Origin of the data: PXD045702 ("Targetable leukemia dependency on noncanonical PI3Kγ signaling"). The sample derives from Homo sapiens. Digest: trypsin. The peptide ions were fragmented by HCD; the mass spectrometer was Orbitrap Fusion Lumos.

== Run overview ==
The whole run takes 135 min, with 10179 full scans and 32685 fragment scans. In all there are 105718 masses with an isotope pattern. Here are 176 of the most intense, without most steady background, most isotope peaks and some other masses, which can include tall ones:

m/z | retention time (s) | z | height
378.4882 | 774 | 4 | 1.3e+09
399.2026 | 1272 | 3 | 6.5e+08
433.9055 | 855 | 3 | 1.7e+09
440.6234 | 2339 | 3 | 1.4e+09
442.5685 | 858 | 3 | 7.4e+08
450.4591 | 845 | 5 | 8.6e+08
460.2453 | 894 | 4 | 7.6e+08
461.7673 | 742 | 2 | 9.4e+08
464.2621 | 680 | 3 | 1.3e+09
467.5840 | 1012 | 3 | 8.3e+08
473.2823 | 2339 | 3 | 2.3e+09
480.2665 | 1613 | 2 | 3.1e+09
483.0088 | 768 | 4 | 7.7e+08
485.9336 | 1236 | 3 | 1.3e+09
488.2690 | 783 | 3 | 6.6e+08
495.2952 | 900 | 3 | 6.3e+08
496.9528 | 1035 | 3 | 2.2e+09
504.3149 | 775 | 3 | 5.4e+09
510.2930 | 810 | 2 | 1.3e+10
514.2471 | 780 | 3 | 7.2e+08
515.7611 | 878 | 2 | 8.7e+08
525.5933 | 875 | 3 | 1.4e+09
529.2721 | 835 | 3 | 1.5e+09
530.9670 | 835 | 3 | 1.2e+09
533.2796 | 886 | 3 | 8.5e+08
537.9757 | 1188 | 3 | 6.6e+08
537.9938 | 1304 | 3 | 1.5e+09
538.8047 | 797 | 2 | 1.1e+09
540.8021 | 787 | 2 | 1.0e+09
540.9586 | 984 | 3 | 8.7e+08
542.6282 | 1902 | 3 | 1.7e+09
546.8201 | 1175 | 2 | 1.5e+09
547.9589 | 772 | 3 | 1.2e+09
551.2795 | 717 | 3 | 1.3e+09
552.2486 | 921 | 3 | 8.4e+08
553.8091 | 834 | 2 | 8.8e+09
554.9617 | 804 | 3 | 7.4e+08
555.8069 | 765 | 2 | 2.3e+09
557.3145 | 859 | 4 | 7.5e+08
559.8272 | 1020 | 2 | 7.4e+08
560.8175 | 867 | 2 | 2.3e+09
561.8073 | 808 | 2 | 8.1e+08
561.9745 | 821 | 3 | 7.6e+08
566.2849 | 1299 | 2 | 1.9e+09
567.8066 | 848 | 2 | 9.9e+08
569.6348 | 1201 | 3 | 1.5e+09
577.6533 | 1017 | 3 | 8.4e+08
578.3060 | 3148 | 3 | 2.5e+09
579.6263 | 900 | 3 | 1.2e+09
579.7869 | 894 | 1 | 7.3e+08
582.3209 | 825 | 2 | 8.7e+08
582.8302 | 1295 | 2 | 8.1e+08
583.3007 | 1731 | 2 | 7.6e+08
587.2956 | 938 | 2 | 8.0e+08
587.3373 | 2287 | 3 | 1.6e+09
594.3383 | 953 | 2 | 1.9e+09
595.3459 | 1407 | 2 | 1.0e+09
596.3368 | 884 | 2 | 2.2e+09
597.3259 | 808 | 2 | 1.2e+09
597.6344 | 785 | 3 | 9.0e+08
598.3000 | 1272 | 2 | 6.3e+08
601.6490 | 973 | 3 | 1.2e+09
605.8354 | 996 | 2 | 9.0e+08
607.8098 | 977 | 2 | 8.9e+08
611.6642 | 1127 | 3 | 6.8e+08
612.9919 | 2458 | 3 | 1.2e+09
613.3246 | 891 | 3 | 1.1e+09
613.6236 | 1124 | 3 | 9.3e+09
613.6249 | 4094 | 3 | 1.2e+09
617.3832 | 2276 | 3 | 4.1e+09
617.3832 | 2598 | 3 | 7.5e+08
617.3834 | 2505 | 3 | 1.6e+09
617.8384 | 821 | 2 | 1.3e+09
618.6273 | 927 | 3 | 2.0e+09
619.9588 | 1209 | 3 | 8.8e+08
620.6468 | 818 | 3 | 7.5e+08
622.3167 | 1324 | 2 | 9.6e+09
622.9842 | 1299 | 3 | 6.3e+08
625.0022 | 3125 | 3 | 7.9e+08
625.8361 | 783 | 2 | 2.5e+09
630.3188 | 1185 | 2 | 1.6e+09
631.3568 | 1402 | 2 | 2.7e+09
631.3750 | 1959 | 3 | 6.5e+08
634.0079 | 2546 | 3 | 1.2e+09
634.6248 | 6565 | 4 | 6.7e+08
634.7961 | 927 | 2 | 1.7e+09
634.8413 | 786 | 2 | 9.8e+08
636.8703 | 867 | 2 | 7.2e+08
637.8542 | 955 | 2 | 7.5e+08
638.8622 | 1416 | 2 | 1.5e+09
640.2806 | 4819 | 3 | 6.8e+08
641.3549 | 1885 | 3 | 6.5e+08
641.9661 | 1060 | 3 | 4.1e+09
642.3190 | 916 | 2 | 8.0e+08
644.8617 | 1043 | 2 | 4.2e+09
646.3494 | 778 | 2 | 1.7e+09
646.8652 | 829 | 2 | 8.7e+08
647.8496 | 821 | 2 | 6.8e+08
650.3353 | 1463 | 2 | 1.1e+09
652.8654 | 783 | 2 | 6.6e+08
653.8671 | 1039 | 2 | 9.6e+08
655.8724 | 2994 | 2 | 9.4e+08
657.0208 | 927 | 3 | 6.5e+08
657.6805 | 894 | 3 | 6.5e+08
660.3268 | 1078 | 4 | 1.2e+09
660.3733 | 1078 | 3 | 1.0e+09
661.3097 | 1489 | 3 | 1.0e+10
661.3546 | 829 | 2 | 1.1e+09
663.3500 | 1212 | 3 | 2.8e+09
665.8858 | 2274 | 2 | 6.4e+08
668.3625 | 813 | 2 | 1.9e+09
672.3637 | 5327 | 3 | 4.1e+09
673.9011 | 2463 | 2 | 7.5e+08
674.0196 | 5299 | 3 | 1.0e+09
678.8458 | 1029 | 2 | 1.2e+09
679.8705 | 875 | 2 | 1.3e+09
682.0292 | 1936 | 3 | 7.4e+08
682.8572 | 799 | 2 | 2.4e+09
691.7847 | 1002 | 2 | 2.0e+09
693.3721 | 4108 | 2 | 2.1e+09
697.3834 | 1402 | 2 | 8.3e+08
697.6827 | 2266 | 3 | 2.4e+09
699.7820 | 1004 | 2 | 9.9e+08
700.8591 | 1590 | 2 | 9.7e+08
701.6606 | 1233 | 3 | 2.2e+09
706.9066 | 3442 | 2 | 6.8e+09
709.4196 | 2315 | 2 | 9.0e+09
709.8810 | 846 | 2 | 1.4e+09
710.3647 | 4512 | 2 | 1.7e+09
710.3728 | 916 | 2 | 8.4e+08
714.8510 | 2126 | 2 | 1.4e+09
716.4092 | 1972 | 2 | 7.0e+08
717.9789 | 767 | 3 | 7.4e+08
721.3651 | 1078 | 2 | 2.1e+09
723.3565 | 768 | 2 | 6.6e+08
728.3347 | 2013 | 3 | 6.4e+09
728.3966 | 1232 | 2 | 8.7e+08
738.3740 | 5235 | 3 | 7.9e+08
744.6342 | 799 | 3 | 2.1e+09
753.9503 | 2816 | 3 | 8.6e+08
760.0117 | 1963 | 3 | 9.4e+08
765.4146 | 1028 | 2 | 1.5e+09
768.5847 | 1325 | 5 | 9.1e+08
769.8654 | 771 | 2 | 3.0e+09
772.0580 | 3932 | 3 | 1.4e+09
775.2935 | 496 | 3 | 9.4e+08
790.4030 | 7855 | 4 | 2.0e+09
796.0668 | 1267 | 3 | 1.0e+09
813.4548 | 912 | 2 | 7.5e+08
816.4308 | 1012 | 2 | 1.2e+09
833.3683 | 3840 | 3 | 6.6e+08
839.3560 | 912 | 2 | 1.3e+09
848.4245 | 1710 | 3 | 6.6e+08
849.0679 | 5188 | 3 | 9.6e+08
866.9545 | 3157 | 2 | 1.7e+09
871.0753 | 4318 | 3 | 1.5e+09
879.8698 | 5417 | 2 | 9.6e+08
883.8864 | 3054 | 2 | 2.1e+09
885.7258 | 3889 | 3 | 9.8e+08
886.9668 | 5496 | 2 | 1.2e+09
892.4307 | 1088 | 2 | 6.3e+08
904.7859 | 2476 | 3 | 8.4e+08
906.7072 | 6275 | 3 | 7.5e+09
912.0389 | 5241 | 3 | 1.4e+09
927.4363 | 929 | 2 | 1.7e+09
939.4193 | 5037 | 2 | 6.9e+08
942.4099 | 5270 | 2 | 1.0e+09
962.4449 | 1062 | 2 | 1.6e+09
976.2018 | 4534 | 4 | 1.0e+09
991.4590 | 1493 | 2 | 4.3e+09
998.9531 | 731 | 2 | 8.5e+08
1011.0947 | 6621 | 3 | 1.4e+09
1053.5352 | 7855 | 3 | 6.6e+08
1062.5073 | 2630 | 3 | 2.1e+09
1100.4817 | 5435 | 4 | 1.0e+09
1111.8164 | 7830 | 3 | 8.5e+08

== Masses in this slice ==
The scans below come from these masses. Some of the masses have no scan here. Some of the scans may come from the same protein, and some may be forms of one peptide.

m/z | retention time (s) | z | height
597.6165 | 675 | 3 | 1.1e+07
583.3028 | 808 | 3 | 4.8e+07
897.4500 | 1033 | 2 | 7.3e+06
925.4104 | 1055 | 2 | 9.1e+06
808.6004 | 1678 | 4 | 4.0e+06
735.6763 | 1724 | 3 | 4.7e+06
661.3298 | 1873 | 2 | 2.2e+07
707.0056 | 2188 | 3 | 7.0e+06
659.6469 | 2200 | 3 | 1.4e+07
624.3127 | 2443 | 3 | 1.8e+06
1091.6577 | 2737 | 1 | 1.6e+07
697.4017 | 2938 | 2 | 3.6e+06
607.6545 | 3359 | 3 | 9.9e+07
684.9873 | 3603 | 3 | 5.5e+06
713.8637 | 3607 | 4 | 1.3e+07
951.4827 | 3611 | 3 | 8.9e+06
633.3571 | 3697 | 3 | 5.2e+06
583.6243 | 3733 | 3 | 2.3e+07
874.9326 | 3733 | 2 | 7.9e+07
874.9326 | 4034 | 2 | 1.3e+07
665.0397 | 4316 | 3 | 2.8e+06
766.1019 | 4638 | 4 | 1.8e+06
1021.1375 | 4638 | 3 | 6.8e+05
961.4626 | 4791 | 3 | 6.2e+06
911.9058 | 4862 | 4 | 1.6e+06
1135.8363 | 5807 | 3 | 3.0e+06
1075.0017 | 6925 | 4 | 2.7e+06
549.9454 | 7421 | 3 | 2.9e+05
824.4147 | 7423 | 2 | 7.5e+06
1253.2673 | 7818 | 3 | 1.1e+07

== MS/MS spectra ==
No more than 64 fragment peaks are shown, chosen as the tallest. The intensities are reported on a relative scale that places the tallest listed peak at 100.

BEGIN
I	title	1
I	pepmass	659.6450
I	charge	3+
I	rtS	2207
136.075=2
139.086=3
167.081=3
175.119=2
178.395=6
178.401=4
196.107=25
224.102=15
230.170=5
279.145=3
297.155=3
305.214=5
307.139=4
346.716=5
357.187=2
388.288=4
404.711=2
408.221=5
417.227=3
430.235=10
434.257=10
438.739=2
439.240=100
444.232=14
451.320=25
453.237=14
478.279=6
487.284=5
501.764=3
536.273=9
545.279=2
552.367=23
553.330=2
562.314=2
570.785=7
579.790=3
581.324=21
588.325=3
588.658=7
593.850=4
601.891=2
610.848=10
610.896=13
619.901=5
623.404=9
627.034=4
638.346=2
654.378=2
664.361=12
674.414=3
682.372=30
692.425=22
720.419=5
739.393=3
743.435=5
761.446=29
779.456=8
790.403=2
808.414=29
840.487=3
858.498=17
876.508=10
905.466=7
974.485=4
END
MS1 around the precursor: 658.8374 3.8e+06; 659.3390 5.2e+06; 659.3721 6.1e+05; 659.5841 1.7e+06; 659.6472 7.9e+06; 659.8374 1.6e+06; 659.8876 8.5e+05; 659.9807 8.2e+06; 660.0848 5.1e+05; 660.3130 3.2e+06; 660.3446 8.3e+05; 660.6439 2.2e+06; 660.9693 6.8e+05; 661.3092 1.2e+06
Possible peptides:
#1 (+304.21)-EFTGS(+79.97)PPSS(+79.97)ATK(+304.21) (secure)
Interpreted peaks:
m/z 451.320: y1
m/z 552.367: y2
m/z 623.404: y3
m/z 790.403: y4
m/z 974.485: y6
m/z 536.273: y7 2+
m/z 434.257: b1
m/z 581.324: b2
m/z 682.372: b3
m/z 739.393: b4
m/z 692.425: y4-H3PO4
m/z 346.716: y4-H3PO4 2+
m/z 779.456: y5-H3PO4
m/z 876.508: y6-H3PO4
m/z 487.284: y7-H3PO4 2+
m/z 570.785: y8-H3PO4 2+
m/z 664.361: b3-H2O
m/z 808.414: b5-H3PO4
m/z 905.466: b6-H3PO4
m/z 553.330: a2
m/z 654.378: a3
m/z 305.214: cleaved tag

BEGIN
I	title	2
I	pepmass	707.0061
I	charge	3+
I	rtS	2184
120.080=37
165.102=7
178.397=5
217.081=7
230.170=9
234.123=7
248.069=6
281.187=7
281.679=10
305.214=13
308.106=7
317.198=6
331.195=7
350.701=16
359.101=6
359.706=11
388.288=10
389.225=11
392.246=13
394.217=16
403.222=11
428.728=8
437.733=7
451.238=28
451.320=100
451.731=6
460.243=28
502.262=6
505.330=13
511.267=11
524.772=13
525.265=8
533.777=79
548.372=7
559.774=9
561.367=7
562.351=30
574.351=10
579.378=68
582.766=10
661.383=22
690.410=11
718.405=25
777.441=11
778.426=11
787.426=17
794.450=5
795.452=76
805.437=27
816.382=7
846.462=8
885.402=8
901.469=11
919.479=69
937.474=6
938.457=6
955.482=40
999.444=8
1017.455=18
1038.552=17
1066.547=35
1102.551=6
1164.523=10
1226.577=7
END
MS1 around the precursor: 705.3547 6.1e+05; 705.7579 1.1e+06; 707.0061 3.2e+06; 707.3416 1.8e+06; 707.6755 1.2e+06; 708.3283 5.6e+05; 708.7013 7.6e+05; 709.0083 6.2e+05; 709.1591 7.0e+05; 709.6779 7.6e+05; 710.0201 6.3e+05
Possible peptides:
#1 (+304.21)-SLS(+79.97)SGSNFC(+57.02)SEQK(+304.21) (favoured)
#2 (+304.21)-SLSS(+79.97)GSNFC(+57.02)SEQK(+304.21) (outside chance)
Interpreted peaks, assuming the first:
m/z 451.320: y1
m/z 579.378: y2
m/z 795.452: y4
m/z 955.482: y5
m/z 1102.551: y6
m/z 392.246: b1
m/z 505.330: b2
m/z 816.382: b5
m/z 1017.455: b7
m/z 1164.523: b8
m/z 561.367: y2-H2O
m/z 562.351: y2-NH3
m/z 281.679: y2-NH3 2+
m/z 690.410: y3-H2O
m/z 777.441: y4-H2O
m/z 778.426: y4-NH3
m/z 389.225: y4-H2O 2+
m/z 937.474: y5-H2O
m/z 938.457: y5-NH3
m/z 574.351: b3-H3PO4
m/z 661.383: b4-H3PO4
m/z 718.405: b5-H3PO4
m/z 805.437: b6-H3PO4
m/z 885.402: b6-H2O
m/z 919.479: b7-H3PO4
m/z 999.444: b7-H2O
m/z 1066.547: b8-H3PO4
m/z 1226.577: b9-H3PO4
m/z 217.081: SE internal
m/z 248.069: C(+57.02)S internal
m/z 308.106: FC(+57.02) internal
m/z 120.080: immonium F
m/z 305.214: cleaved tag

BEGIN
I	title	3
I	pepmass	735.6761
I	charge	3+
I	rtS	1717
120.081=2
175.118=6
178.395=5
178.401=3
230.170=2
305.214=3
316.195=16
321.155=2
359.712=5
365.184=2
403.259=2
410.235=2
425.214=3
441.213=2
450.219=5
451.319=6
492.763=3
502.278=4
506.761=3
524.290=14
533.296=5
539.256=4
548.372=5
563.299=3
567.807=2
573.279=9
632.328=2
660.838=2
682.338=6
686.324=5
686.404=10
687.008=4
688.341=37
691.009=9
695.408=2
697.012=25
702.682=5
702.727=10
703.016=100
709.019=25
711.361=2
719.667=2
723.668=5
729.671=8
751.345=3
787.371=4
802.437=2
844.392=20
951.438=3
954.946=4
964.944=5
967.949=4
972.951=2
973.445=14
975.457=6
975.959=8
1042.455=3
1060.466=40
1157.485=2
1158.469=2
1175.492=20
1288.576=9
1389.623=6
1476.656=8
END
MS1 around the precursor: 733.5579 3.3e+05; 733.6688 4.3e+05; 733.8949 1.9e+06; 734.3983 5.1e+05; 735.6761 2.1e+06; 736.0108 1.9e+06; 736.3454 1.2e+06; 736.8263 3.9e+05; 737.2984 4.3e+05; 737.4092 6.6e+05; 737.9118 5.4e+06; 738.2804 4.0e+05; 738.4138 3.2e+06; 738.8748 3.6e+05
Possible peptides:
#1 (+304.21)-RTS(+79.97)STLDSEGTFNSYR (favoured)
#2 (+304.21)-RT(+79.97)SSTLDSEGTFNSYR (outside chance)
Interpreted peaks, assuming the first:
m/z 175.118: y1
m/z 425.214: y3
m/z 539.256: y4
m/z 686.324: y5
m/z 787.371: y6
m/z 844.392: y7
m/z 1060.466: y9
m/z 1175.492: y10
m/z 1288.576: y11
m/z 1389.623: y12
m/z 1476.656: y13
m/z 365.184: b3 2+
m/z 573.279: b7 2+
m/z 321.155: y2-NH3
m/z 1042.455: y9-H2O
m/z 1157.485: y10-H2O
m/z 1158.469: y10-NH3
m/z 316.195: b3-H3PO4 2+
m/z 359.712: b4-H3PO4 2+
m/z 410.235: b5-H3PO4 2+
m/z 450.219: b5-H2O 2+
m/z 506.761: b6-H2O 2+
m/z 524.290: b7-H3PO4 2+
m/z 567.807: b8-H3PO4 2+
m/z 632.328: b9-H3PO4 2+
m/z 660.838: b10-H3PO4 2+
m/z 751.345: b11-H2O 2+
m/z 703.016: p-H3PO4 3+
m/z 729.671: p-H2O 3+
m/z 120.081: immonium F
m/z 305.214: cleaved tag

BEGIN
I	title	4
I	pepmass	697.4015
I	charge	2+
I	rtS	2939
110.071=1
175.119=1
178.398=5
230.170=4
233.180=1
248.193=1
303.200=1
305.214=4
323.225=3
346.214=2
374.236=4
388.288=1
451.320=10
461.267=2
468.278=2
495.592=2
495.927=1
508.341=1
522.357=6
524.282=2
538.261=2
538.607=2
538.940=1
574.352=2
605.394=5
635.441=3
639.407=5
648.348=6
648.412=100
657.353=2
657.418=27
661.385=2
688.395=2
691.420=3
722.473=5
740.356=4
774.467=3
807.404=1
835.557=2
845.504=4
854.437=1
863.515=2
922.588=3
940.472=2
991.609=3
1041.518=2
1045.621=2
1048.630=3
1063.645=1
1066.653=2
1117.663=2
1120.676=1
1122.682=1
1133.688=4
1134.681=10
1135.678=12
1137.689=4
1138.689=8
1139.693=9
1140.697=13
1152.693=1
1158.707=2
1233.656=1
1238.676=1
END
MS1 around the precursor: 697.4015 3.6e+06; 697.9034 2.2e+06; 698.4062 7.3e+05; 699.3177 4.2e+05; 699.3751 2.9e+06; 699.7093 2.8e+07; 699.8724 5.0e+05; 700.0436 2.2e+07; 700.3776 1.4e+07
Possible peptides:
#1 (+304.21)-S(+79.97)SLSLAK(+304.21) (secure)
Interpreted peaks:
m/z 451.320: y1
m/z 522.357: y2
m/z 635.441: y3
m/z 722.473: y4
m/z 835.557: y5
m/z 922.588: y6
m/z 461.267: b2-H3PO4
m/z 574.352: b3-H3PO4
m/z 661.385: b4-H3PO4
m/z 774.467: b5-H3PO4
m/z 854.437: b5-H2O
m/z 845.504: b6-H3PO4
m/z 648.412: p-H3PO4 2+
m/z 688.395: p-H2O 2+
m/z 305.214: cleaved tag

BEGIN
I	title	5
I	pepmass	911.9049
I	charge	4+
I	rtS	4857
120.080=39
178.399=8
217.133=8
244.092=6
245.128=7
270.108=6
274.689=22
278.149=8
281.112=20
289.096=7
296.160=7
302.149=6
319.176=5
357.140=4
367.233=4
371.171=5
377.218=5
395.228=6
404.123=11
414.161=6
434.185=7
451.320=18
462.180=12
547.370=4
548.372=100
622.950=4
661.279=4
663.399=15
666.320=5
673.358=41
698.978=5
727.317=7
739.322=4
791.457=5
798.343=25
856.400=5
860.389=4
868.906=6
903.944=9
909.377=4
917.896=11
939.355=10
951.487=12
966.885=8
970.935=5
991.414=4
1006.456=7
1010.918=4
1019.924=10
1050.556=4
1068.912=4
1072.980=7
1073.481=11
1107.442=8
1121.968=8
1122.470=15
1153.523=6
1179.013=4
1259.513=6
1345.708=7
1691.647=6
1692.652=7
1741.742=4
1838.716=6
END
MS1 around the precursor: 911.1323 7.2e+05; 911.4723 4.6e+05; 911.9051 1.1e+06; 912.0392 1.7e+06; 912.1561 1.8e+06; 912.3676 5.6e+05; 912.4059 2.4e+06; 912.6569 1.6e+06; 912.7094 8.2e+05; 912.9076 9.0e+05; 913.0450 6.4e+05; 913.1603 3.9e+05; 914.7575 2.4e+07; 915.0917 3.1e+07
Possible peptides:
#1 (+42.01)-ASSSGSS(+79.97)PRPAPDENEFPFGC(+57.02)PPTVC(+57.02)QDPK(+304.21) (outside chance)
#2 (+42.01)-ASS(+79.97)SGSSPRPAPDENEFPFGC(+57.02)PPTVC(+57.02)QDPK(+304.21) (outside chance)
#3 (+42.01)-AS(+79.97)SSGSSPRPAPDENEFPFGC(+57.02)PPTVC(+57.02)QDPK(+304.21) (outside chance)
#4 (+42.01)-ASSS(+79.97)GSSPRPAPDENEFPFGC(+57.02)PPTVC(+57.02)QDPK(+304.21) (outside chance)
Interpreted peaks, assuming the first:
m/z 451.320: y1
m/z 548.372: y2
m/z 274.689: y2 2+
m/z 663.399: y3
m/z 791.457: y4
m/z 951.487: y5
m/z 1050.556: y6
m/z 1345.708: y9
m/z 673.358: y9 2+
m/z 903.944: y13 2+
m/z 939.355: b9
m/z 1107.442: b11
m/z 1691.647: b16
m/z 1838.716: b17
m/z 270.108: b3-H2O
m/z 357.140: b4-H2O
m/z 414.161: b5-H2O
m/z 217.133: FP-CO internal
m/z 244.092: EN internal
m/z 245.128: FP internal
m/z 278.149: PPT-H2O internal
m/z 289.096: C(+57.02)Q internal
m/z 296.160: PPT internal
m/z 302.149: PFG internal
m/z 395.228: PPTV internal
m/z 404.123: C(+57.02)QD internal
m/z 462.180: PFGC(+57.02) internal
m/z 120.080: immonium F
m/z 1692.652: b16 13C

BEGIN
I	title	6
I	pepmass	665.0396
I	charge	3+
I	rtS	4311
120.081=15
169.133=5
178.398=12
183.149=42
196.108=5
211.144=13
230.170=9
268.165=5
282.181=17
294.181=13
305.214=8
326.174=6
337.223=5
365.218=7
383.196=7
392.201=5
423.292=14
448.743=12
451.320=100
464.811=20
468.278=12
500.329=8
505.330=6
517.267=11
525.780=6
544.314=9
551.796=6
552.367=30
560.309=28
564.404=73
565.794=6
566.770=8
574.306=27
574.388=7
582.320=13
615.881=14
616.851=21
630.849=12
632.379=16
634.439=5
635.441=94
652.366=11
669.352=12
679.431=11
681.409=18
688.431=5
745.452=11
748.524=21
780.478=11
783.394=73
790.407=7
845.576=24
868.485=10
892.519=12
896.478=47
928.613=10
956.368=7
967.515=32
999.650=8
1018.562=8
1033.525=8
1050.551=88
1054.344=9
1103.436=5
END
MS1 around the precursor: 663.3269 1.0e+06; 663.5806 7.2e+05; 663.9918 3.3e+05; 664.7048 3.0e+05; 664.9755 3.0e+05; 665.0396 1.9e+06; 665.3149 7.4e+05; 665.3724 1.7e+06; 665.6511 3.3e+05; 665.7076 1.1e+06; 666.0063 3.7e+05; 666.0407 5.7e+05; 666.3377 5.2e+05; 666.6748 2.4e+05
Possible peptides:
#1 (+304.21)-YNSNLAT(+79.97)PIAIK(+304.21) (secure)
Interpreted peaks:
m/z 451.320: y1
m/z 564.404: y2
m/z 635.441: y3
m/z 748.524: y4
m/z 845.576: y5
m/z 423.292: y5 2+
m/z 468.278: b1
m/z 582.320: b2
m/z 669.352: b3
m/z 783.394: b4
m/z 896.478: b5
m/z 967.515: b6
m/z 928.613: y6-H3PO4
m/z 464.811: y6-H3PO4 2+
m/z 999.650: y7-H3PO4
m/z 500.329: y7-H3PO4 2+
m/z 1050.551: b7-H3PO4
m/z 868.485: a5
m/z 632.379: p-H3PO4 3+
m/z 183.149: PI-CO internal
m/z 211.144: PI internal
m/z 282.181: PIA internal
m/z 305.214: cleaved tag

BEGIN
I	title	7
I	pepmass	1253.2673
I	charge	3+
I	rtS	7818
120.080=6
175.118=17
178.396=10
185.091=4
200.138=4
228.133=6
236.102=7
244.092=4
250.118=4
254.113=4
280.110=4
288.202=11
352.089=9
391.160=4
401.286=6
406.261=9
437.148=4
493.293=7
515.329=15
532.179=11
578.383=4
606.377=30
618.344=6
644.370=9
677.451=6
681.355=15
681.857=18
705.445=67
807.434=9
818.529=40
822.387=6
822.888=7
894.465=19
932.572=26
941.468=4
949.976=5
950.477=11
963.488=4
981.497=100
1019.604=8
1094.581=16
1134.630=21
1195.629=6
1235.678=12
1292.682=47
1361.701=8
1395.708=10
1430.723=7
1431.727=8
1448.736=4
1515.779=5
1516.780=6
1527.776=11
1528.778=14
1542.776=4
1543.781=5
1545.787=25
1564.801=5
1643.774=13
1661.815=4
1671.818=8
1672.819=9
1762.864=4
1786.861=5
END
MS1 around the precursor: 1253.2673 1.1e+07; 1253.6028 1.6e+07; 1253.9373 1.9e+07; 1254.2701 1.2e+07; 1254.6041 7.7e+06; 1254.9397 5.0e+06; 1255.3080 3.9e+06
Possible peptides:
#1 (+304.21)-TSLVLNSDTC(+57.02)FENLTDPSS(+79.97)PTISSYENLLR (secure)
Interpreted peaks:
m/z 175.118: y1
m/z 288.202: y2
m/z 401.286: y3
m/z 515.329: y4
m/z 644.370: y5
m/z 807.434: y6
m/z 894.465: y7
m/z 981.497: y8
m/z 1094.581: y9
m/z 1195.629: y10
m/z 1292.682: y11
m/z 1643.774: y14
m/z 822.387: y14 2+
m/z 406.261: b1
m/z 493.293: b2
m/z 606.377: b3
m/z 705.445: b4
m/z 818.529: b5
m/z 932.572: b6
m/z 1019.604: b7
m/z 1134.630: b8
m/z 1235.678: b9
m/z 1395.708: b10
m/z 1542.776: b11
m/z 1671.818: b12
m/z 963.488: y8-H2O
m/z 1361.701: y12-H3PO4
m/z 681.355: y12-H3PO4 2+
m/z 1448.736: y13-H3PO4
m/z 1545.787: y14-H3PO4
m/z 578.383: a3
m/z 677.451: a4
m/z 185.091: PS internal
m/z 200.138: LN-CO internal
m/z 228.133: LN internal
m/z 244.092: EN internal
m/z 352.089: PSS(+79.97) internal
m/z 391.160: FEN internal
m/z 437.148: C(+57.02)FE internal
m/z 120.080: immonium F
m/z 681.857: y12-H3PO4 2+ 13C
m/z 822.888: y14 2+ 13C
m/z 1543.781: b11 13C
m/z 1672.819: b12 13C

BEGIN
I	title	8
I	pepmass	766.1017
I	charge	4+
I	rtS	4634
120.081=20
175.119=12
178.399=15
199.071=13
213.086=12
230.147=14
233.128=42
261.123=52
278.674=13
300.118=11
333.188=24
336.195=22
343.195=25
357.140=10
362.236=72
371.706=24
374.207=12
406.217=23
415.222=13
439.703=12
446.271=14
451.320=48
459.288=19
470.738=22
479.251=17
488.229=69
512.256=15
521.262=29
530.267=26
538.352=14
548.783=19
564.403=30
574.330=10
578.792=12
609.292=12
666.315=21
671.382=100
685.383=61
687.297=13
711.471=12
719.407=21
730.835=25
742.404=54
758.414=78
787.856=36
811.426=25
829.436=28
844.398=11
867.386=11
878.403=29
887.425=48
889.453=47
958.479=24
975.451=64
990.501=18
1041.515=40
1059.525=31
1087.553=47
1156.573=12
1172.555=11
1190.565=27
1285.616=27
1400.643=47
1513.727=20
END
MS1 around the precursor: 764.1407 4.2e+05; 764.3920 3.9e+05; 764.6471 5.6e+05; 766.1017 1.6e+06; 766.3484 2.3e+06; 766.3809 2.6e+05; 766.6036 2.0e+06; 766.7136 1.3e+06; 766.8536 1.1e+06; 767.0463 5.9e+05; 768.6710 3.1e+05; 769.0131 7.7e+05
Possible peptides:
#1 (+304.21)-GPPEGSETMPYIDES(+79.97)PTMSPQLSAR (secure)
Interpreted peaks:
m/z 175.119: y1
m/z 333.188: y3
m/z 446.271: y4
m/z 574.330: y5
m/z 671.382: y6
m/z 336.195: y6 2+
m/z 758.414: y7
m/z 889.453: y8
m/z 990.501: y9
m/z 1087.553: y10
m/z 362.236: b1
m/z 459.288: b2
m/z 685.383: b4
m/z 742.404: b5
m/z 829.436: b6
m/z 958.479: b7
m/z 1059.525: b8
m/z 1190.565: b9
m/z 1156.573: y11-H3PO4
m/z 578.792: y11-H3PO4 2+
m/z 1285.616: y12-H3PO4
m/z 1400.643: y13-H3PO4
m/z 1513.727: y14-H3PO4
m/z 887.425: y16-H3PO4 2+
m/z 811.426: b6-H2O
m/z 1041.515: b8-H2O
m/z 1172.555: b9-H2O
m/z 233.128: PY-CO internal
m/z 261.123: PY internal
m/z 374.207: PYI internal

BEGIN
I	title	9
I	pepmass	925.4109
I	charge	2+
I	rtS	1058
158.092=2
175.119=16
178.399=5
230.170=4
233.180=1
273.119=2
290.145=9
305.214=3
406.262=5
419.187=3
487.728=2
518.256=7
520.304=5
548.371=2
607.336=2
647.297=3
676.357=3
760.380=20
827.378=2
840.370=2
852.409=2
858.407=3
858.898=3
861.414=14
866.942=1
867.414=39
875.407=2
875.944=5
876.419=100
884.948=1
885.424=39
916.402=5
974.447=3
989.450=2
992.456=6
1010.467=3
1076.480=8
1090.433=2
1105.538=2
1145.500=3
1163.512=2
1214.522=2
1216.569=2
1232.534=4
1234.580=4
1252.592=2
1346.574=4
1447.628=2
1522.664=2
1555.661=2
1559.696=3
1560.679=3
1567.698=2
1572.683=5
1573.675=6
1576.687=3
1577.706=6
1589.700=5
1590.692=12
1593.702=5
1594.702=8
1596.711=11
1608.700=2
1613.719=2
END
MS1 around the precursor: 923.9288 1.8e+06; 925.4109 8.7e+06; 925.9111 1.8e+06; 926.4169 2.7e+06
Possible peptides:
#1 (+304.21)-TNSS(+79.97)SNDLEVEDR (probable)
#2 (+304.21)-TNS(+79.97)SSNDLEVEDR (outside chance)
Interpreted peaks, assuming the first:
m/z 175.119: y1
m/z 290.145: y2
m/z 419.187: y3
m/z 518.256: y4
m/z 647.297: y5
m/z 760.380: y6
m/z 875.407: y7
m/z 989.450: y8
m/z 1076.480: y9
m/z 406.262: b1
m/z 520.304: b2
m/z 607.336: b3
m/z 1090.433: b7
m/z 1560.679: b11
m/z 158.092: y1-NH3
m/z 273.119: y2-NH3
m/z 1145.500: y10-H3PO4
m/z 1232.534: y11-H3PO4
m/z 1346.574: y12-H3PO4
m/z 676.357: b4-H3PO4
m/z 992.456: b7-H3PO4
m/z 1105.538: b8-H3PO4
m/z 1234.580: b9-H3PO4
m/z 876.419: p-H3PO4 2+
m/z 916.402: p-H2O 2+
m/z 305.214: cleaved tag

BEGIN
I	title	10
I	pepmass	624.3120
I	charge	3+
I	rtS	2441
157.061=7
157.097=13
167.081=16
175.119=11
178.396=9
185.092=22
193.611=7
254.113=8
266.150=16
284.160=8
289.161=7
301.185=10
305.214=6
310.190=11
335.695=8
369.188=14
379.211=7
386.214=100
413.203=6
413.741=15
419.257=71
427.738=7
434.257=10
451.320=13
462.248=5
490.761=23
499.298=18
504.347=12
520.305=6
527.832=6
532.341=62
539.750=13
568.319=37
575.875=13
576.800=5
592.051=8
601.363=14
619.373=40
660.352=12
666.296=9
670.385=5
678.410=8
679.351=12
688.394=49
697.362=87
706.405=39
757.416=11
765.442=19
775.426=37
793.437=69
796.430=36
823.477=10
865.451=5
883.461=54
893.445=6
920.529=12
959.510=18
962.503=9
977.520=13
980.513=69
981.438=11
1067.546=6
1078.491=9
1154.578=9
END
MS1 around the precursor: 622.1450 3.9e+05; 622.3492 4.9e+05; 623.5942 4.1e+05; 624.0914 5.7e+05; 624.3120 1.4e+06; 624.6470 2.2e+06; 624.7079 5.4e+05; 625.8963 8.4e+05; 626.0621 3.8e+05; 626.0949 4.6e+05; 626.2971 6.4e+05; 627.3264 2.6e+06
Possible peptides:
#1 (+304.21)-NISSSPSVES(+79.97)LPGGR (secure)
Interpreted peaks:
m/z 175.119: y1
m/z 289.161: y3
m/z 386.214: y4
m/z 193.611: y4 2+
m/z 499.298: y5
m/z 666.296: y6
m/z 981.438: y9
m/z 1078.491: y10
m/z 539.750: y10 2+
m/z 419.257: b1
m/z 532.341: b2
m/z 619.373: b3
m/z 706.405: b4
m/z 793.437: b5
m/z 977.520: b7
m/z 369.188: y4-NH3
m/z 568.319: y6-H3PO4
m/z 697.362: y7-H3PO4
m/z 796.430: y8-H3PO4
m/z 883.461: y9-H3PO4
m/z 980.513: y10-H3PO4
m/z 490.761: y10-H3PO4 2+
m/z 1067.546: y11-H3PO4
m/z 1154.578: y12-H3PO4
m/z 601.363: b3-H2O
m/z 688.394: b4-H2O
m/z 775.426: b5-H2O
m/z 959.510: b7-H2O
m/z 504.347: a2
m/z 678.410: a4
m/z 765.442: a5
m/z 157.097: SP-CO internal
m/z 167.081: SP-H2O internal
m/z 185.092: SP internal
m/z 266.150: PSV-H2O internal
m/z 284.160: PSV internal
m/z 413.203: PSVE internal
m/z 305.214: cleaved tag

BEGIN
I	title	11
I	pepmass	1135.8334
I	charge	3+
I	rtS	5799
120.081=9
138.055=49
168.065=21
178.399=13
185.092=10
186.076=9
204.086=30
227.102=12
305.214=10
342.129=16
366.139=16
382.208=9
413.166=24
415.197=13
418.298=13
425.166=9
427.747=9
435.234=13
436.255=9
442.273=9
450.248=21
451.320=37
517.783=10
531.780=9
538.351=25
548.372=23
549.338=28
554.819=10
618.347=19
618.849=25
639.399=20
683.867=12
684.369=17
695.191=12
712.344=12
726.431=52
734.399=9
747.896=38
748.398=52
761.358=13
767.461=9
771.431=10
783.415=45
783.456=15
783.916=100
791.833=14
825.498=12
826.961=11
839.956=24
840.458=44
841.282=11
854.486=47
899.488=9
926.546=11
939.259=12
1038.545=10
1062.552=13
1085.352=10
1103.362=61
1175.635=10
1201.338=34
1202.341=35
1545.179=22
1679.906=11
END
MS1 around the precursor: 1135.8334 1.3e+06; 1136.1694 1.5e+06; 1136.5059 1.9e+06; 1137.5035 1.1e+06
Possible peptides: unassigned

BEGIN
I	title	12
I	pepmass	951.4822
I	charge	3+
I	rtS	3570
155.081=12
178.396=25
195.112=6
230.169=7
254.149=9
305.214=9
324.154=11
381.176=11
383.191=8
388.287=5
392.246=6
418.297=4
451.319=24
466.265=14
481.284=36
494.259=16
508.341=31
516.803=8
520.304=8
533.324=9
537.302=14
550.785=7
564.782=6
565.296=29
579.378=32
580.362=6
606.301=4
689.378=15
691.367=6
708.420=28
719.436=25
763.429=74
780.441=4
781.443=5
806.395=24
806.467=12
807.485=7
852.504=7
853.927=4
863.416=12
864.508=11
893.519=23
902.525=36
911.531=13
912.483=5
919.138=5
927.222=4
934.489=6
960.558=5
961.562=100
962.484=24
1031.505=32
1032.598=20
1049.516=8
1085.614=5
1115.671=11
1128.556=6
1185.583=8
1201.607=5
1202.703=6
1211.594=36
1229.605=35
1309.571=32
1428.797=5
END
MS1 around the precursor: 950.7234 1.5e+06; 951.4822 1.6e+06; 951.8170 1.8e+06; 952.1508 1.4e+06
Possible peptides:
#1 (+304.21)-SQGGGDGVS(+79.97)PTPPEGLAPGVEAGK(+304.21) (probable)
#2 (+304.21)-SQGGGDGVSPT(+79.97)PPEGLAPGVEAGK(+304.21) (outside chance)
Interpreted peaks, assuming the first:
m/z 451.319: y1
m/z 508.341: y2
m/z 579.378: y3
m/z 708.420: y4
m/z 807.485: y5
m/z 864.508: y6
m/z 961.562: y7
m/z 481.284: y7 2+
m/z 1032.598: y8
m/z 516.803: y8 2+
m/z 1202.703: y10
m/z 1428.797: y12
m/z 763.429: y13 2+
m/z 392.246: b1
m/z 520.304: b2
m/z 691.367: b5
m/z 806.395: b6
m/z 863.416: b7
m/z 962.484: b8
m/z 1031.505: b9-H3PO4
m/z 1128.556: b10-H3PO4
m/z 1229.605: b11-H3PO4
m/z 1309.571: b11-H2O
m/z 934.489: a8
m/z 155.081: PG internal
m/z 195.112: PP internal
m/z 254.149: PGV internal
m/z 324.154: PPE internal
m/z 381.176: PPEG internal
m/z 383.191: PGVE internal
m/z 494.259: PPEGL internal
m/z 565.296: PPEGLA internal
m/z 305.214: cleaved tag

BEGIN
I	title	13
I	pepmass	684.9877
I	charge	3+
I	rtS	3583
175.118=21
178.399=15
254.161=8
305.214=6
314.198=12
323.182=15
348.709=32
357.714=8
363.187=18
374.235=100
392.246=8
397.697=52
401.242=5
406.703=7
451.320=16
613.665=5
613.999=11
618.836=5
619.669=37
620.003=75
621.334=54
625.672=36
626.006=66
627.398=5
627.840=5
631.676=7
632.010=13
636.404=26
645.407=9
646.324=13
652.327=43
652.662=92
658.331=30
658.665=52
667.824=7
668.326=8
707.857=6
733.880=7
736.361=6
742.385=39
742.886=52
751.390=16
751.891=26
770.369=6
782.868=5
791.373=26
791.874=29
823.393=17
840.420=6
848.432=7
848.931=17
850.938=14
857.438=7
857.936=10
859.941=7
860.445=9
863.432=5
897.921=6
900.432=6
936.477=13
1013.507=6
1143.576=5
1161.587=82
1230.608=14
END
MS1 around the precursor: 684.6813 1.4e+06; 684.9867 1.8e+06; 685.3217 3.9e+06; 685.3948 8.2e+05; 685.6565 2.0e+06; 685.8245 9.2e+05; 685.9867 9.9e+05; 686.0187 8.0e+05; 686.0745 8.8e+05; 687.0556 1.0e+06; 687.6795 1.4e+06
Possible peptides:
#1 (+304.21)-S(+79.97)PRS(+79.97)PQLSDFGLER (secure)
Interpreted peaks:
m/z 175.118: y1
m/z 621.334: y5
m/z 736.361: y6
m/z 823.393: y7
m/z 936.477: y8
m/z 1161.587: y10
m/z 791.373: y13 2+
m/z 363.187: b3 2+
m/z 1143.576: y10-H2O
m/z 1230.608: y11-H3PO4
m/z 742.385: y13-H3PO4 2+
m/z 314.198: b3-H3PO4 2+
m/z 397.697: b4-H3PO4 2+
m/z 667.824: b9-H3PO4 2+
m/z 652.327: p-H3PO4 3+
m/z 305.214: cleaved tag
m/z 652.662: p-H3PO4 3+ 13C
m/z 668.326: b9-H3PO4 2+ 13C
m/z 742.886: y13-H3PO4 2+ 13C
m/z 791.874: y13 2+ 13C

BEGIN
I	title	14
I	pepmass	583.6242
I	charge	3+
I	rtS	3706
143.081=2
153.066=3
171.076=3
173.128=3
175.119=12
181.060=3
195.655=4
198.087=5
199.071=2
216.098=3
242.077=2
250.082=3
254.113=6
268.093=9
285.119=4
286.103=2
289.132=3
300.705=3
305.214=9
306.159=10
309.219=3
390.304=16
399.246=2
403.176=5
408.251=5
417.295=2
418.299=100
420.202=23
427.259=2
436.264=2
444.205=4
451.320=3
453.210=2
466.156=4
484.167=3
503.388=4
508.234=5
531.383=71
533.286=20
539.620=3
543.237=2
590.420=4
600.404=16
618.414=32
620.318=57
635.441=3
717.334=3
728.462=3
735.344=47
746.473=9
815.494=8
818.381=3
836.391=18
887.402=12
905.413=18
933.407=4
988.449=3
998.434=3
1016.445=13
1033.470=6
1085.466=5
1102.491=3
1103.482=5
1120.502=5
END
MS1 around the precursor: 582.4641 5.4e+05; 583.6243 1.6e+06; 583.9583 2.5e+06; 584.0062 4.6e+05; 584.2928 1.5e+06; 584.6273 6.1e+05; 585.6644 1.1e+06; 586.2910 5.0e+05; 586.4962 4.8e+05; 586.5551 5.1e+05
Possible peptides:
#1 (+304.21)-ILSQS(+79.97)TDSLNMR (secure)
Interpreted peaks:
m/z 175.119: y1
m/z 306.159: y2
m/z 420.202: y3
m/z 533.286: y4
m/z 620.318: y5
m/z 735.344: y6
m/z 836.391: y7
m/z 418.299: b1
m/z 531.383: b2
m/z 618.414: b3
m/z 746.473: b4
m/z 289.132: y2-NH3
m/z 403.176: y3-NH3
m/z 717.334: y6-H2O
m/z 818.381: y7-H2O
m/z 905.413: y8-H3PO4
m/z 453.210: y8-H3PO4 2+
m/z 1033.470: y9-H3PO4
m/z 1120.502: y10-H3PO4
m/z 600.404: b3-H2O
m/z 728.462: b4-H2O
m/z 815.494: b5-H3PO4
m/z 390.304: a1
m/z 503.388: a2
m/z 590.420: a3
m/z 198.087: SQ-H2O internal
m/z 216.098: SQ internal
m/z 305.214: cleaved tag

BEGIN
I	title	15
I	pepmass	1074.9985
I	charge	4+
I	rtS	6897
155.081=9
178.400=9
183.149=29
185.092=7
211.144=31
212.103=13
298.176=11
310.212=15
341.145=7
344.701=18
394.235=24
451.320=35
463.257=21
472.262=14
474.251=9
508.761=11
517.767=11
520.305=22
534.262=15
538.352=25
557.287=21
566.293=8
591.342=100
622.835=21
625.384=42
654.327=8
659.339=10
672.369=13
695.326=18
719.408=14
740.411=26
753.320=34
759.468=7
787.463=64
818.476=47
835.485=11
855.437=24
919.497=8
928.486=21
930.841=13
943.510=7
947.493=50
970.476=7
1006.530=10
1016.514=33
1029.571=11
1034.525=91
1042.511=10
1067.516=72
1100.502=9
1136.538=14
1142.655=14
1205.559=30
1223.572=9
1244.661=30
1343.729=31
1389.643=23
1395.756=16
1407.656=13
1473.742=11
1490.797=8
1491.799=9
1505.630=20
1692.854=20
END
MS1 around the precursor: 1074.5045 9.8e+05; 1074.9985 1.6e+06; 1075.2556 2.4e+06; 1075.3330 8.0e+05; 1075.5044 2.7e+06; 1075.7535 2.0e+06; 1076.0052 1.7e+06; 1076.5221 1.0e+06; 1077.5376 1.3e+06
Possible peptides:
#1 (+304.21)-SQAPVC(+57.02)SPLVFSDPLMGPASASSSNPSSS(+79.97)PDDDSSK(+304.21) (probable)
Interpreted peaks:
m/z 451.320: y1
m/z 538.352: y2
m/z 625.384: y3
m/z 740.411: y4
m/z 855.437: y5
m/z 1067.516: y7
m/z 534.262: y7 2+
m/z 1505.630: y11
m/z 753.320: y11 2+
m/z 520.305: b2
m/z 591.342: b3
m/z 787.463: b5
m/z 947.493: b6
m/z 1034.525: b7
m/z 1244.661: b9
m/z 1343.729: b10
m/z 1490.797: b11
m/z 1692.854: b13
m/z 1136.538: y8-H3PO4
m/z 1223.572: y9-H3PO4
m/z 1407.656: y11-H3PO4
m/z 1205.559: y22-H3PO4 2+
m/z 1016.514: b7-H2O
m/z 759.468: a5
m/z 919.497: a6
m/z 1006.530: a7
m/z 155.081: GP internal
m/z 183.149: PL-CO internal
m/z 185.092: SP internal
m/z 211.144: PL internal
m/z 212.103: NP internal
m/z 298.176: SPL internal
m/z 310.212: PLV internal
m/z 654.327: PVC(+57.02)SPL internal
m/z 659.339: PLVFSD internal
m/z 1491.799: b11 13C

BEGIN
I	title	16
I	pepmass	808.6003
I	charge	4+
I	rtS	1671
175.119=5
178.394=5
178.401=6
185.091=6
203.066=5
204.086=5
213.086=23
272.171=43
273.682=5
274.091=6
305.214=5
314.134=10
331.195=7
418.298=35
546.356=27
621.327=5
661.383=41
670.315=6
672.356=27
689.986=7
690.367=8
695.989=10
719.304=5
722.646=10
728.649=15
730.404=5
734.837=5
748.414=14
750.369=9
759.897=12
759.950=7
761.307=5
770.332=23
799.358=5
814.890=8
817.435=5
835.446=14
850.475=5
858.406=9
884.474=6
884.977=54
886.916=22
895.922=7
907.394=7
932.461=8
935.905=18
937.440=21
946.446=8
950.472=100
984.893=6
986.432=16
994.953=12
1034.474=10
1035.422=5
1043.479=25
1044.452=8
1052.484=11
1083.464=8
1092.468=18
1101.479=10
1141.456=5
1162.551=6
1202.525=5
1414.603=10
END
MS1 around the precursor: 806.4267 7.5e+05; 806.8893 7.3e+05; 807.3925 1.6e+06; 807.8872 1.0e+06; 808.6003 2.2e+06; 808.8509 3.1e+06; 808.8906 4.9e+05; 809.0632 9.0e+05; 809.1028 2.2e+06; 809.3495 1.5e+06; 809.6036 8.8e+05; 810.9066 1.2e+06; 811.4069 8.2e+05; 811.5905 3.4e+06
Possible peptides:
#1 (+304.21)-LQDSSDPDTGSEEEGSSRLS(+79.97)PPHS(+79.97)PR (favoured)
#2 (+304.21)-LQDSSDPDTGSEEEGSS(+79.97)RLSPPHS(+79.97)PR (outside chance)
#3 (+304.21)-LQDSSDPDTGSEEEGS(+79.97)SRLSPPHS(+79.97)PR (outside chance)
Interpreted peaks, assuming the first:
m/z 175.119: y1
m/z 272.171: y2
m/z 770.332: y6
m/z 719.304: y12 2+
m/z 984.893: y17 2+
m/z 1035.422: y18 2+
m/z 1141.456: y20 2+
m/z 761.307: y20 3+
m/z 418.298: b1
m/z 546.356: b2
m/z 661.383: b3
m/z 748.414: b4
m/z 835.446: b5
m/z 950.472: b6
m/z 1162.551: b8
m/z 672.356: y6-H3PO4
m/z 670.315: y12-H3PO4 2+
m/z 734.837: y13-H3PO4 2+
m/z 799.358: y14-H3PO4 2+
m/z 907.394: y16-H3PO4 2+
m/z 935.905: y17-H3PO4 2+
m/z 986.432: y18-H3PO4 2+
m/z 1092.468: y20-H3PO4 2+
m/z 730.404: b4-H2O
m/z 817.435: b5-H2O
m/z 932.461: b6-H2O
m/z 185.091: DP-CO internal
m/z 203.066: DS internal
m/z 213.086: DP internal
m/z 314.134: PDT internal
m/z 305.214: cleaved tag

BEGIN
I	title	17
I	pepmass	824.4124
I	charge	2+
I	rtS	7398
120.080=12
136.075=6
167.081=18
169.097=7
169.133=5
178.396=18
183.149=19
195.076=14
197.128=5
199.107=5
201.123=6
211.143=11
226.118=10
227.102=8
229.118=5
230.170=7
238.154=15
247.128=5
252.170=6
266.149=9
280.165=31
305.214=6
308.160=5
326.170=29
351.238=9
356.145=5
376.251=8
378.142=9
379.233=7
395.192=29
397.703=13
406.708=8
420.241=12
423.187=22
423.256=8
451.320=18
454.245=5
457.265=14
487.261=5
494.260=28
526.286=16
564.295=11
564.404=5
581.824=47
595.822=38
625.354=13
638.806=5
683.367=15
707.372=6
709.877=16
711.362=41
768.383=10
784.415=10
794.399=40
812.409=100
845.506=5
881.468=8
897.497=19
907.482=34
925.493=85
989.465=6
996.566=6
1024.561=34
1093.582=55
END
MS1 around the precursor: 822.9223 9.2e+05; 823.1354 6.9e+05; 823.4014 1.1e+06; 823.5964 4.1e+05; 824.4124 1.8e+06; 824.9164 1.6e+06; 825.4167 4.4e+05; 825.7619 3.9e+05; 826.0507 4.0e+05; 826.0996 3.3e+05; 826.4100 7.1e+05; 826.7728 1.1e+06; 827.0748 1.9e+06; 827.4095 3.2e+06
Possible peptides:
#1 (+304.21)-DSGFTIVS(+79.97)PLDI (secure)
Interpreted peaks:
m/z 247.128: y2
m/z 457.265: y4
m/z 420.241: b1
m/z 564.295: b3
m/z 711.362: b4
m/z 812.409: b5
m/z 925.493: b6
m/z 1024.561: b7
m/z 229.118: y2-H2O
m/z 526.286: y5-H3PO4
m/z 625.354: y6-H3PO4
m/z 794.399: b5-H2O
m/z 907.482: b6-H2O
m/z 1093.582: b8-H3PO4
m/z 683.367: a4
m/z 784.415: a5
m/z 897.497: a6
m/z 996.566: a7
m/z 183.149: PL-CO internal
m/z 211.143: PL internal
m/z 326.170: PLD internal
m/z 378.142: S(+79.97)PL internal
m/z 120.080: immonium F
m/z 305.214: cleaved tag

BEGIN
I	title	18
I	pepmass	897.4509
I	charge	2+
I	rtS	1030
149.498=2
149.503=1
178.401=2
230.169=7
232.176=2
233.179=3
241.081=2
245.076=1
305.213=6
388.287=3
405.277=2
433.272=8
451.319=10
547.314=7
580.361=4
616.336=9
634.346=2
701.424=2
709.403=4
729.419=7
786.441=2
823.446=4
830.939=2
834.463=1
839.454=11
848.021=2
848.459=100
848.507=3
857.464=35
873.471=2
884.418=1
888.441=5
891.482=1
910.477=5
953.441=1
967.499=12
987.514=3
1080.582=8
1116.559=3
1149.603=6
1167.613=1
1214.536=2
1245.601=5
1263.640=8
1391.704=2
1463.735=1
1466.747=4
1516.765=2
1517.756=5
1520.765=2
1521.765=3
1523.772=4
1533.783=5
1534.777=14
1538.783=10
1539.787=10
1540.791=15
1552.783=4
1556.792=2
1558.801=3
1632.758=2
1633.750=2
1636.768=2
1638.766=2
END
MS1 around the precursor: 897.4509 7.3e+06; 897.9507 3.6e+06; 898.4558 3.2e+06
Possible peptides:
#1 (+304.21)-QNS(+79.97)LGSNEEK(+304.21) (secure)
Interpreted peaks:
m/z 451.319: y1
m/z 580.361: y2
m/z 709.403: y3
m/z 823.446: y4
m/z 910.477: y5
m/z 967.499: y6
m/z 1080.582: y7
m/z 433.272: b1
m/z 547.314: b2
m/z 884.418: b5
m/z 1214.536: b8
m/z 1149.603: y8-H3PO4
m/z 1263.640: y9-H3PO4
m/z 616.336: b3-H3PO4
m/z 729.419: b4-H3PO4
m/z 786.441: b5-H3PO4
m/z 873.471: b6-H3PO4
m/z 953.441: b6-H2O
m/z 987.514: b7-H3PO4
m/z 1116.559: b8-H3PO4
m/z 1245.601: b9-H3PO4
m/z 405.277: a1
m/z 848.459: p-H3PO4 2+
m/z 888.441: p-H2O 2+
m/z 305.213: cleaved tag

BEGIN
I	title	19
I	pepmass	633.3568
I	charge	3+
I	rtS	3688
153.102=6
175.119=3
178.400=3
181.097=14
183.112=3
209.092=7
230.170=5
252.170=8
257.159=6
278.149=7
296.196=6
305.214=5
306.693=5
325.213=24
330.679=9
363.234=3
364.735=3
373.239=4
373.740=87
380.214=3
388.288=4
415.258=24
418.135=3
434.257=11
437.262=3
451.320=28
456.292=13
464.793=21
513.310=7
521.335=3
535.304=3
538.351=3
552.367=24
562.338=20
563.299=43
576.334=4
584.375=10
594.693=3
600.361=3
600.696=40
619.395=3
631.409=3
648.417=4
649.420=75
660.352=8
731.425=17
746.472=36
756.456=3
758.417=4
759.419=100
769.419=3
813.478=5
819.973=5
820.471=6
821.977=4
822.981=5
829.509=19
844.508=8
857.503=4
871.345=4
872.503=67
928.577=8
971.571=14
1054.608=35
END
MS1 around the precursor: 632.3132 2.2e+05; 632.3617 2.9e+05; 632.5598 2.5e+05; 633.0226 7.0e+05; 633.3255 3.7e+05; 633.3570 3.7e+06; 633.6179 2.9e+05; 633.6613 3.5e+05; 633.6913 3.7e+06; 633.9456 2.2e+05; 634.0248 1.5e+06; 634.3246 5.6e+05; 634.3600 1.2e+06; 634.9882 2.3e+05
Possible peptides:
#1 (+304.21)-EEPVIVT(+79.97)PPTK(+304.21) (secure)
Interpreted peaks:
m/z 451.320: y1
m/z 552.367: y2
m/z 649.420: y3
m/z 325.213: y3 2+
m/z 746.472: y4
m/z 373.740: y4 2+
m/z 434.257: b1
m/z 563.299: b2
m/z 660.352: b3
m/z 759.419: b4
m/z 872.503: b5
m/z 971.571: b6
m/z 631.409: y3-H2O
m/z 364.735: y4-H2O 2+
m/z 829.509: y5-H3PO4
m/z 415.258: y5-H3PO4 2+
m/z 928.577: y6-H3PO4
m/z 464.793: y6-H3PO4 2+
m/z 521.335: y7-H3PO4 2+
m/z 619.395: y9-H3PO4 2+
m/z 1054.608: b7-H3PO4
m/z 535.304: a2
m/z 731.425: a4
m/z 844.508: a5
m/z 600.696: p-H3PO4 3+
m/z 305.214: cleaved tag

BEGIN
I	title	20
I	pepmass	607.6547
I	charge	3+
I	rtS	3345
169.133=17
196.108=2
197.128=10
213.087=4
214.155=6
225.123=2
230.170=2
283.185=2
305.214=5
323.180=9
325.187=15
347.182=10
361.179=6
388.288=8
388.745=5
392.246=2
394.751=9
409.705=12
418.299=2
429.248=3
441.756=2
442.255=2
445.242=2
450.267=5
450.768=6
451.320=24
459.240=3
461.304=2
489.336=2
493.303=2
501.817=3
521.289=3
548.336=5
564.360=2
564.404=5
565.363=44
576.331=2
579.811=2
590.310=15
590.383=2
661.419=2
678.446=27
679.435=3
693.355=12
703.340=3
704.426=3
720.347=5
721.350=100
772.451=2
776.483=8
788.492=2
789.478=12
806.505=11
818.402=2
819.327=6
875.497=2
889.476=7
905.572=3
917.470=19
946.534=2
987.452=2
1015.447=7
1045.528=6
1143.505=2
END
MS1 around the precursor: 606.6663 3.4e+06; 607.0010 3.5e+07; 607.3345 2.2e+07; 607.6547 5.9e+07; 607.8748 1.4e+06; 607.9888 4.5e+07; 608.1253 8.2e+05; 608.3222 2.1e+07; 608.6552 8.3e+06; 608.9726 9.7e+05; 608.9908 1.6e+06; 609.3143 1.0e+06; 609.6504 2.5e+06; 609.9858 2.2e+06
Possible peptides:
#1 (+304.21)-SES(+79.97)MPVQLNK(+304.21) (secure)
Interpreted peaks:
m/z 451.320: y1
m/z 565.363: y2
m/z 283.185: y2 2+
m/z 678.446: y3
m/z 806.505: y4
m/z 905.572: y5
m/z 501.817: y6 2+
m/z 392.246: b1
m/z 521.289: b2
m/z 819.327: b4
m/z 1015.447: b6
m/z 1143.505: b7
m/z 548.336: y2-NH3
m/z 661.419: y3-NH3
m/z 788.492: y4-H2O
m/z 789.478: y4-NH3
m/z 590.310: b3-H3PO4
m/z 721.350: b4-H3PO4
m/z 818.402: b5-H3PO4
m/z 917.470: b6-H3PO4
m/z 1045.528: b7-H3PO4
m/z 987.452: a6
m/z 169.133: PV-CO internal
m/z 197.128: PV internal
m/z 325.187: PVQ internal
m/z 305.214: cleaved tag

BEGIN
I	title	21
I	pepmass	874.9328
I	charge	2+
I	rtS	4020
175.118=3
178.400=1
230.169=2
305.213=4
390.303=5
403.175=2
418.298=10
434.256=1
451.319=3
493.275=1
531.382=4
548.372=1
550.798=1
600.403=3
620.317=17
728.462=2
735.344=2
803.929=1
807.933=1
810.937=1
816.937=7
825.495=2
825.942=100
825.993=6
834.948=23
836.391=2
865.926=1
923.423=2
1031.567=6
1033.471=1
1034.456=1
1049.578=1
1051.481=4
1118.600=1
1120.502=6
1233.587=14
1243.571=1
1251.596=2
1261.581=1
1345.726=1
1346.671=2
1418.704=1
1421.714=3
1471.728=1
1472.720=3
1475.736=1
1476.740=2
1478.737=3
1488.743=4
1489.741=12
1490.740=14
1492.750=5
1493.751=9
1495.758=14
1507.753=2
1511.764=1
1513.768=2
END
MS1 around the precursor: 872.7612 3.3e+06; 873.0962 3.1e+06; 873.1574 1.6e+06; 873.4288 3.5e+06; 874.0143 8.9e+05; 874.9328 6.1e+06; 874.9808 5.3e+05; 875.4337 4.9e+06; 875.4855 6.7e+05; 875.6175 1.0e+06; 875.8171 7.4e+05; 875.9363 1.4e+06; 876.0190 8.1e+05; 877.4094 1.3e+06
The same neutral mass as scan 14, in a different charge state, but 5 min later. A modification may sit on another residue here, which would move the fragments between the two sites. Recurring here: scan 14's b1, b2, y1, y5, y6 and y7.
Possible peptides:
#1 (+304.21)-ILS(+79.97)QSTDSLNMR (secure)
Interpreted peaks:
m/z 175.118: y1
m/z 620.317: y5
m/z 735.344: y6
m/z 836.391: y7
m/z 923.423: y8
m/z 1051.481: y9
m/z 418.298: b1
m/z 531.382: b2
m/z 403.175: y3-NH3
m/z 1033.471: y9-H2O
m/z 1034.456: y9-NH3
m/z 1120.502: y10-H3PO4
m/z 1233.587: y11-H3PO4
m/z 600.403: b3-H3PO4
m/z 728.462: b4-H3PO4
m/z 1031.567: b7-H3PO4
m/z 1118.600: b8-H3PO4
m/z 1345.726: b10-H3PO4
m/z 390.303: a1
m/z 825.942: p-H3PO4 2+
m/z 865.926: p-H2O 2+
m/z 305.213: cleaved tag

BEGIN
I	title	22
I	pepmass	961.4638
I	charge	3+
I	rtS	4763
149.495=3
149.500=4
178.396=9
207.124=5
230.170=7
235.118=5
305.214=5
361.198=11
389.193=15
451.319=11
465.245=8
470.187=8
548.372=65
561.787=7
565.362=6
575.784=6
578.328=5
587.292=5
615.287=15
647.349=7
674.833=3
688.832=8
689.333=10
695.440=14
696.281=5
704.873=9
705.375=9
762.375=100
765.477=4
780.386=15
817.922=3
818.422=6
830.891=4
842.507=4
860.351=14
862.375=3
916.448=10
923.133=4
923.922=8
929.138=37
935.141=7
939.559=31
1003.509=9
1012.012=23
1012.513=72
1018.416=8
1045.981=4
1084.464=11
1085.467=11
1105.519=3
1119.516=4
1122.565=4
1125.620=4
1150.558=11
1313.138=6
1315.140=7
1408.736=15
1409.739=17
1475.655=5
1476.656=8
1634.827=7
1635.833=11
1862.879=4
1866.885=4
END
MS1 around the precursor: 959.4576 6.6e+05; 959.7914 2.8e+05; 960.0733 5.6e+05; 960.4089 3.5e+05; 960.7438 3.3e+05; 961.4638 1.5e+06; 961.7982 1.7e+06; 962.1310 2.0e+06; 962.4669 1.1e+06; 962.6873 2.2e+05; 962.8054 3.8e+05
Possible peptides:
#1 (+304.21)-C(+57.02)LS(+79.97)DPGPHPEPGEGEPFFPK(+304.21) (secure)
Interpreted peaks:
m/z 451.319: y1
m/z 548.372: y2
m/z 695.440: y3
m/z 842.507: y4
m/z 939.559: y5
m/z 1125.620: y7
m/z 1408.736: y10
m/z 704.873: y10 2+
m/z 1634.827: y12
m/z 817.922: y12 2+
m/z 1012.012: y16 2+
m/z 465.245: b1
m/z 578.328: b2
m/z 860.351: b4
m/z 1003.509: y16-NH3 2+
m/z 647.349: b3-H3PO4
m/z 762.375: b4-H3PO4
m/z 916.448: b6-H3PO4
m/z 1150.558: b8-H3PO4
m/z 575.784: b8-H3PO4 2+
m/z 688.832: b10-H3PO4 2+
m/z 1085.467: b17-H2O 2+
m/z 207.124: PH-CO internal
m/z 235.118: PH internal
m/z 389.193: PGPH internal
m/z 470.187: PGEGE internal
m/z 615.287: PGPHPE internal
m/z 305.214: cleaved tag
m/z 689.333: b10-H3PO4 2+ 13C
m/z 705.375: y10 2+ 13C
m/z 818.422: y12 2+ 13C
m/z 1409.739: y10 13C
m/z 1635.833: y12 13C

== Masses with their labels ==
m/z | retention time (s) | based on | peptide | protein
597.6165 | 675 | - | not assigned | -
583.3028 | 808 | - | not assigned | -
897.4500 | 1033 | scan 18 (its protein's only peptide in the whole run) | (+304.21)-QNS(+79.97)LGSNEEK(+304.21) | WBP4 (rests on one peptide)
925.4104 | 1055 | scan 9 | (+304.21)-TNSS(+79.97)SNDLEVEDR (site uncertain) | SKA3
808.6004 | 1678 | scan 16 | (+304.21)-LQDSSDPDTGSEEEGSSRLS(+79.97)PPHS(+79.97)PR (site uncertain) | ARHGEF2
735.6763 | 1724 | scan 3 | (+304.21)-RTS(+79.97)STLDSEGTFNSYR (site uncertain) | TBC1D5
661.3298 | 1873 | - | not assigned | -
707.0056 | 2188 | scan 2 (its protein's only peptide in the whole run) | (+304.21)-SLS(+79.97)SGSNFC(+57.02)SEQK(+304.21) (site uncertain) | MBD4 (rests on one peptide)
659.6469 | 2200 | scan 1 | (+304.21)-EFTGS(+79.97)PPSS(+79.97)ATK(+304.21) | TBC1D5
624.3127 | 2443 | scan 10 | (+304.21)-NISSSPSVES(+79.97)LPGGR | TBC1D5
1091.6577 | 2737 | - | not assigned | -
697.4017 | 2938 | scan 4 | (+304.21)-S(+79.97)SLSLAK(+304.21) | ARHGEF2
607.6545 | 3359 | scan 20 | (+304.21)-SES(+79.97)MPVQLNK(+304.21) | TBC1D5
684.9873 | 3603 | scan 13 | (+304.21)-S(+79.97)PRS(+79.97)PQLSDFGLER | SKA3
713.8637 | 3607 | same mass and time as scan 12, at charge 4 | (+304.21)-SQGGGDGVS(+79.97)PTPPEGLAPGVEAGK(+304.21) (site uncertain) | ABR
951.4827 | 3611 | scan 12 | (+304.21)-SQGGGDGVS(+79.97)PTPPEGLAPGVEAGK(+304.21) (site uncertain) | ABR
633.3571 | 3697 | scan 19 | (+304.21)-EEPVIVT(+79.97)PPTK(+304.21) | SKA3
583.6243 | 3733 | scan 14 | (+304.21)-ILSQS(+79.97)TDSLNMR | ARHGEF2
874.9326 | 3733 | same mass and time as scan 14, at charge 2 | (+304.21)-ILSQS(+79.97)TDSLNMR | ARHGEF2
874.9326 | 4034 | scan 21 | (+304.21)-ILS(+79.97)QSTDSLNMR | ARHGEF2
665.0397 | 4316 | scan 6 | (+304.21)-YNSNLAT(+79.97)PIAIK(+304.21) | SKA3
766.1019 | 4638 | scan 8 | (+304.21)-GPPEGSETMPYIDES(+79.97)PTMSPQLSAR | ABR
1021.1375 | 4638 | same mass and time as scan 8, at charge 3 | (+304.21)-GPPEGSETMPYIDES(+79.97)PTMSPQLSAR | ABR
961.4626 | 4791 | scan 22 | (+304.21)-C(+57.02)LS(+79.97)DPGPHPEPGEGEPFFPK(+304.21) | SLC9A1
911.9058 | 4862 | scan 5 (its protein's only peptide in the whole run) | (+42.01)-ASSSGSS(+79.97)PRPAPDENEFPFGC(+57.02)PPTVC(+57.02)QDPK(+304.21) (site uncertain) | TRAF1 (rests on one peptide)
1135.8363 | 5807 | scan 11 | not assigned | -
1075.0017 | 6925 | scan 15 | (+304.21)-SQAPVC(+57.02)SPLVFSDPLMGPASASSSNPSSS(+79.97)PDDDSSK(+304.21) | TBC1D5
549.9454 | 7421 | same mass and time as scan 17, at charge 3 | (+304.21)-DSGFTIVS(+79.97)PLDI | TBC1D5
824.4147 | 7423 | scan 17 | (+304.21)-DSGFTIVS(+79.97)PLDI | TBC1D5
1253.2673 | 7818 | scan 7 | (+304.21)-TSLVLNSDTC(+57.02)FENLTDPSS(+79.97)PTISSYENLLR | SKA3

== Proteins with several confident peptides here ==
- Scans 1, 3, 10, 15, 17 and 20: 6 peptides of TBC1 domain family member 5 (TBC1D5, Q92609). These scans cover residues 41-56, 520-529, 535-561 and 748-795 of its 795 residues.
- Scans 4, 14, 16 and 21: 3 peptides of Rho guanine nucleotide exchange factor 2 (ARHGEF2, Q92974). These scans cover residues 142-148, 170-181 and 937-962 of its 986 residues.
- Scans 6, 7, 9, 13 and 19: 5 peptides of Spindle and kinetochore-associated protein 3 (SKA3, Q8IX90). These scans cover residues 152-165, 184-194, 315-357 and 378-389 of its 412 residues.
- Scans 8 and 12: 2 peptides of Active breakpoint cluster region-related protein (ABR, Q12979). These scans cover residues 39-87 of its 859 residues.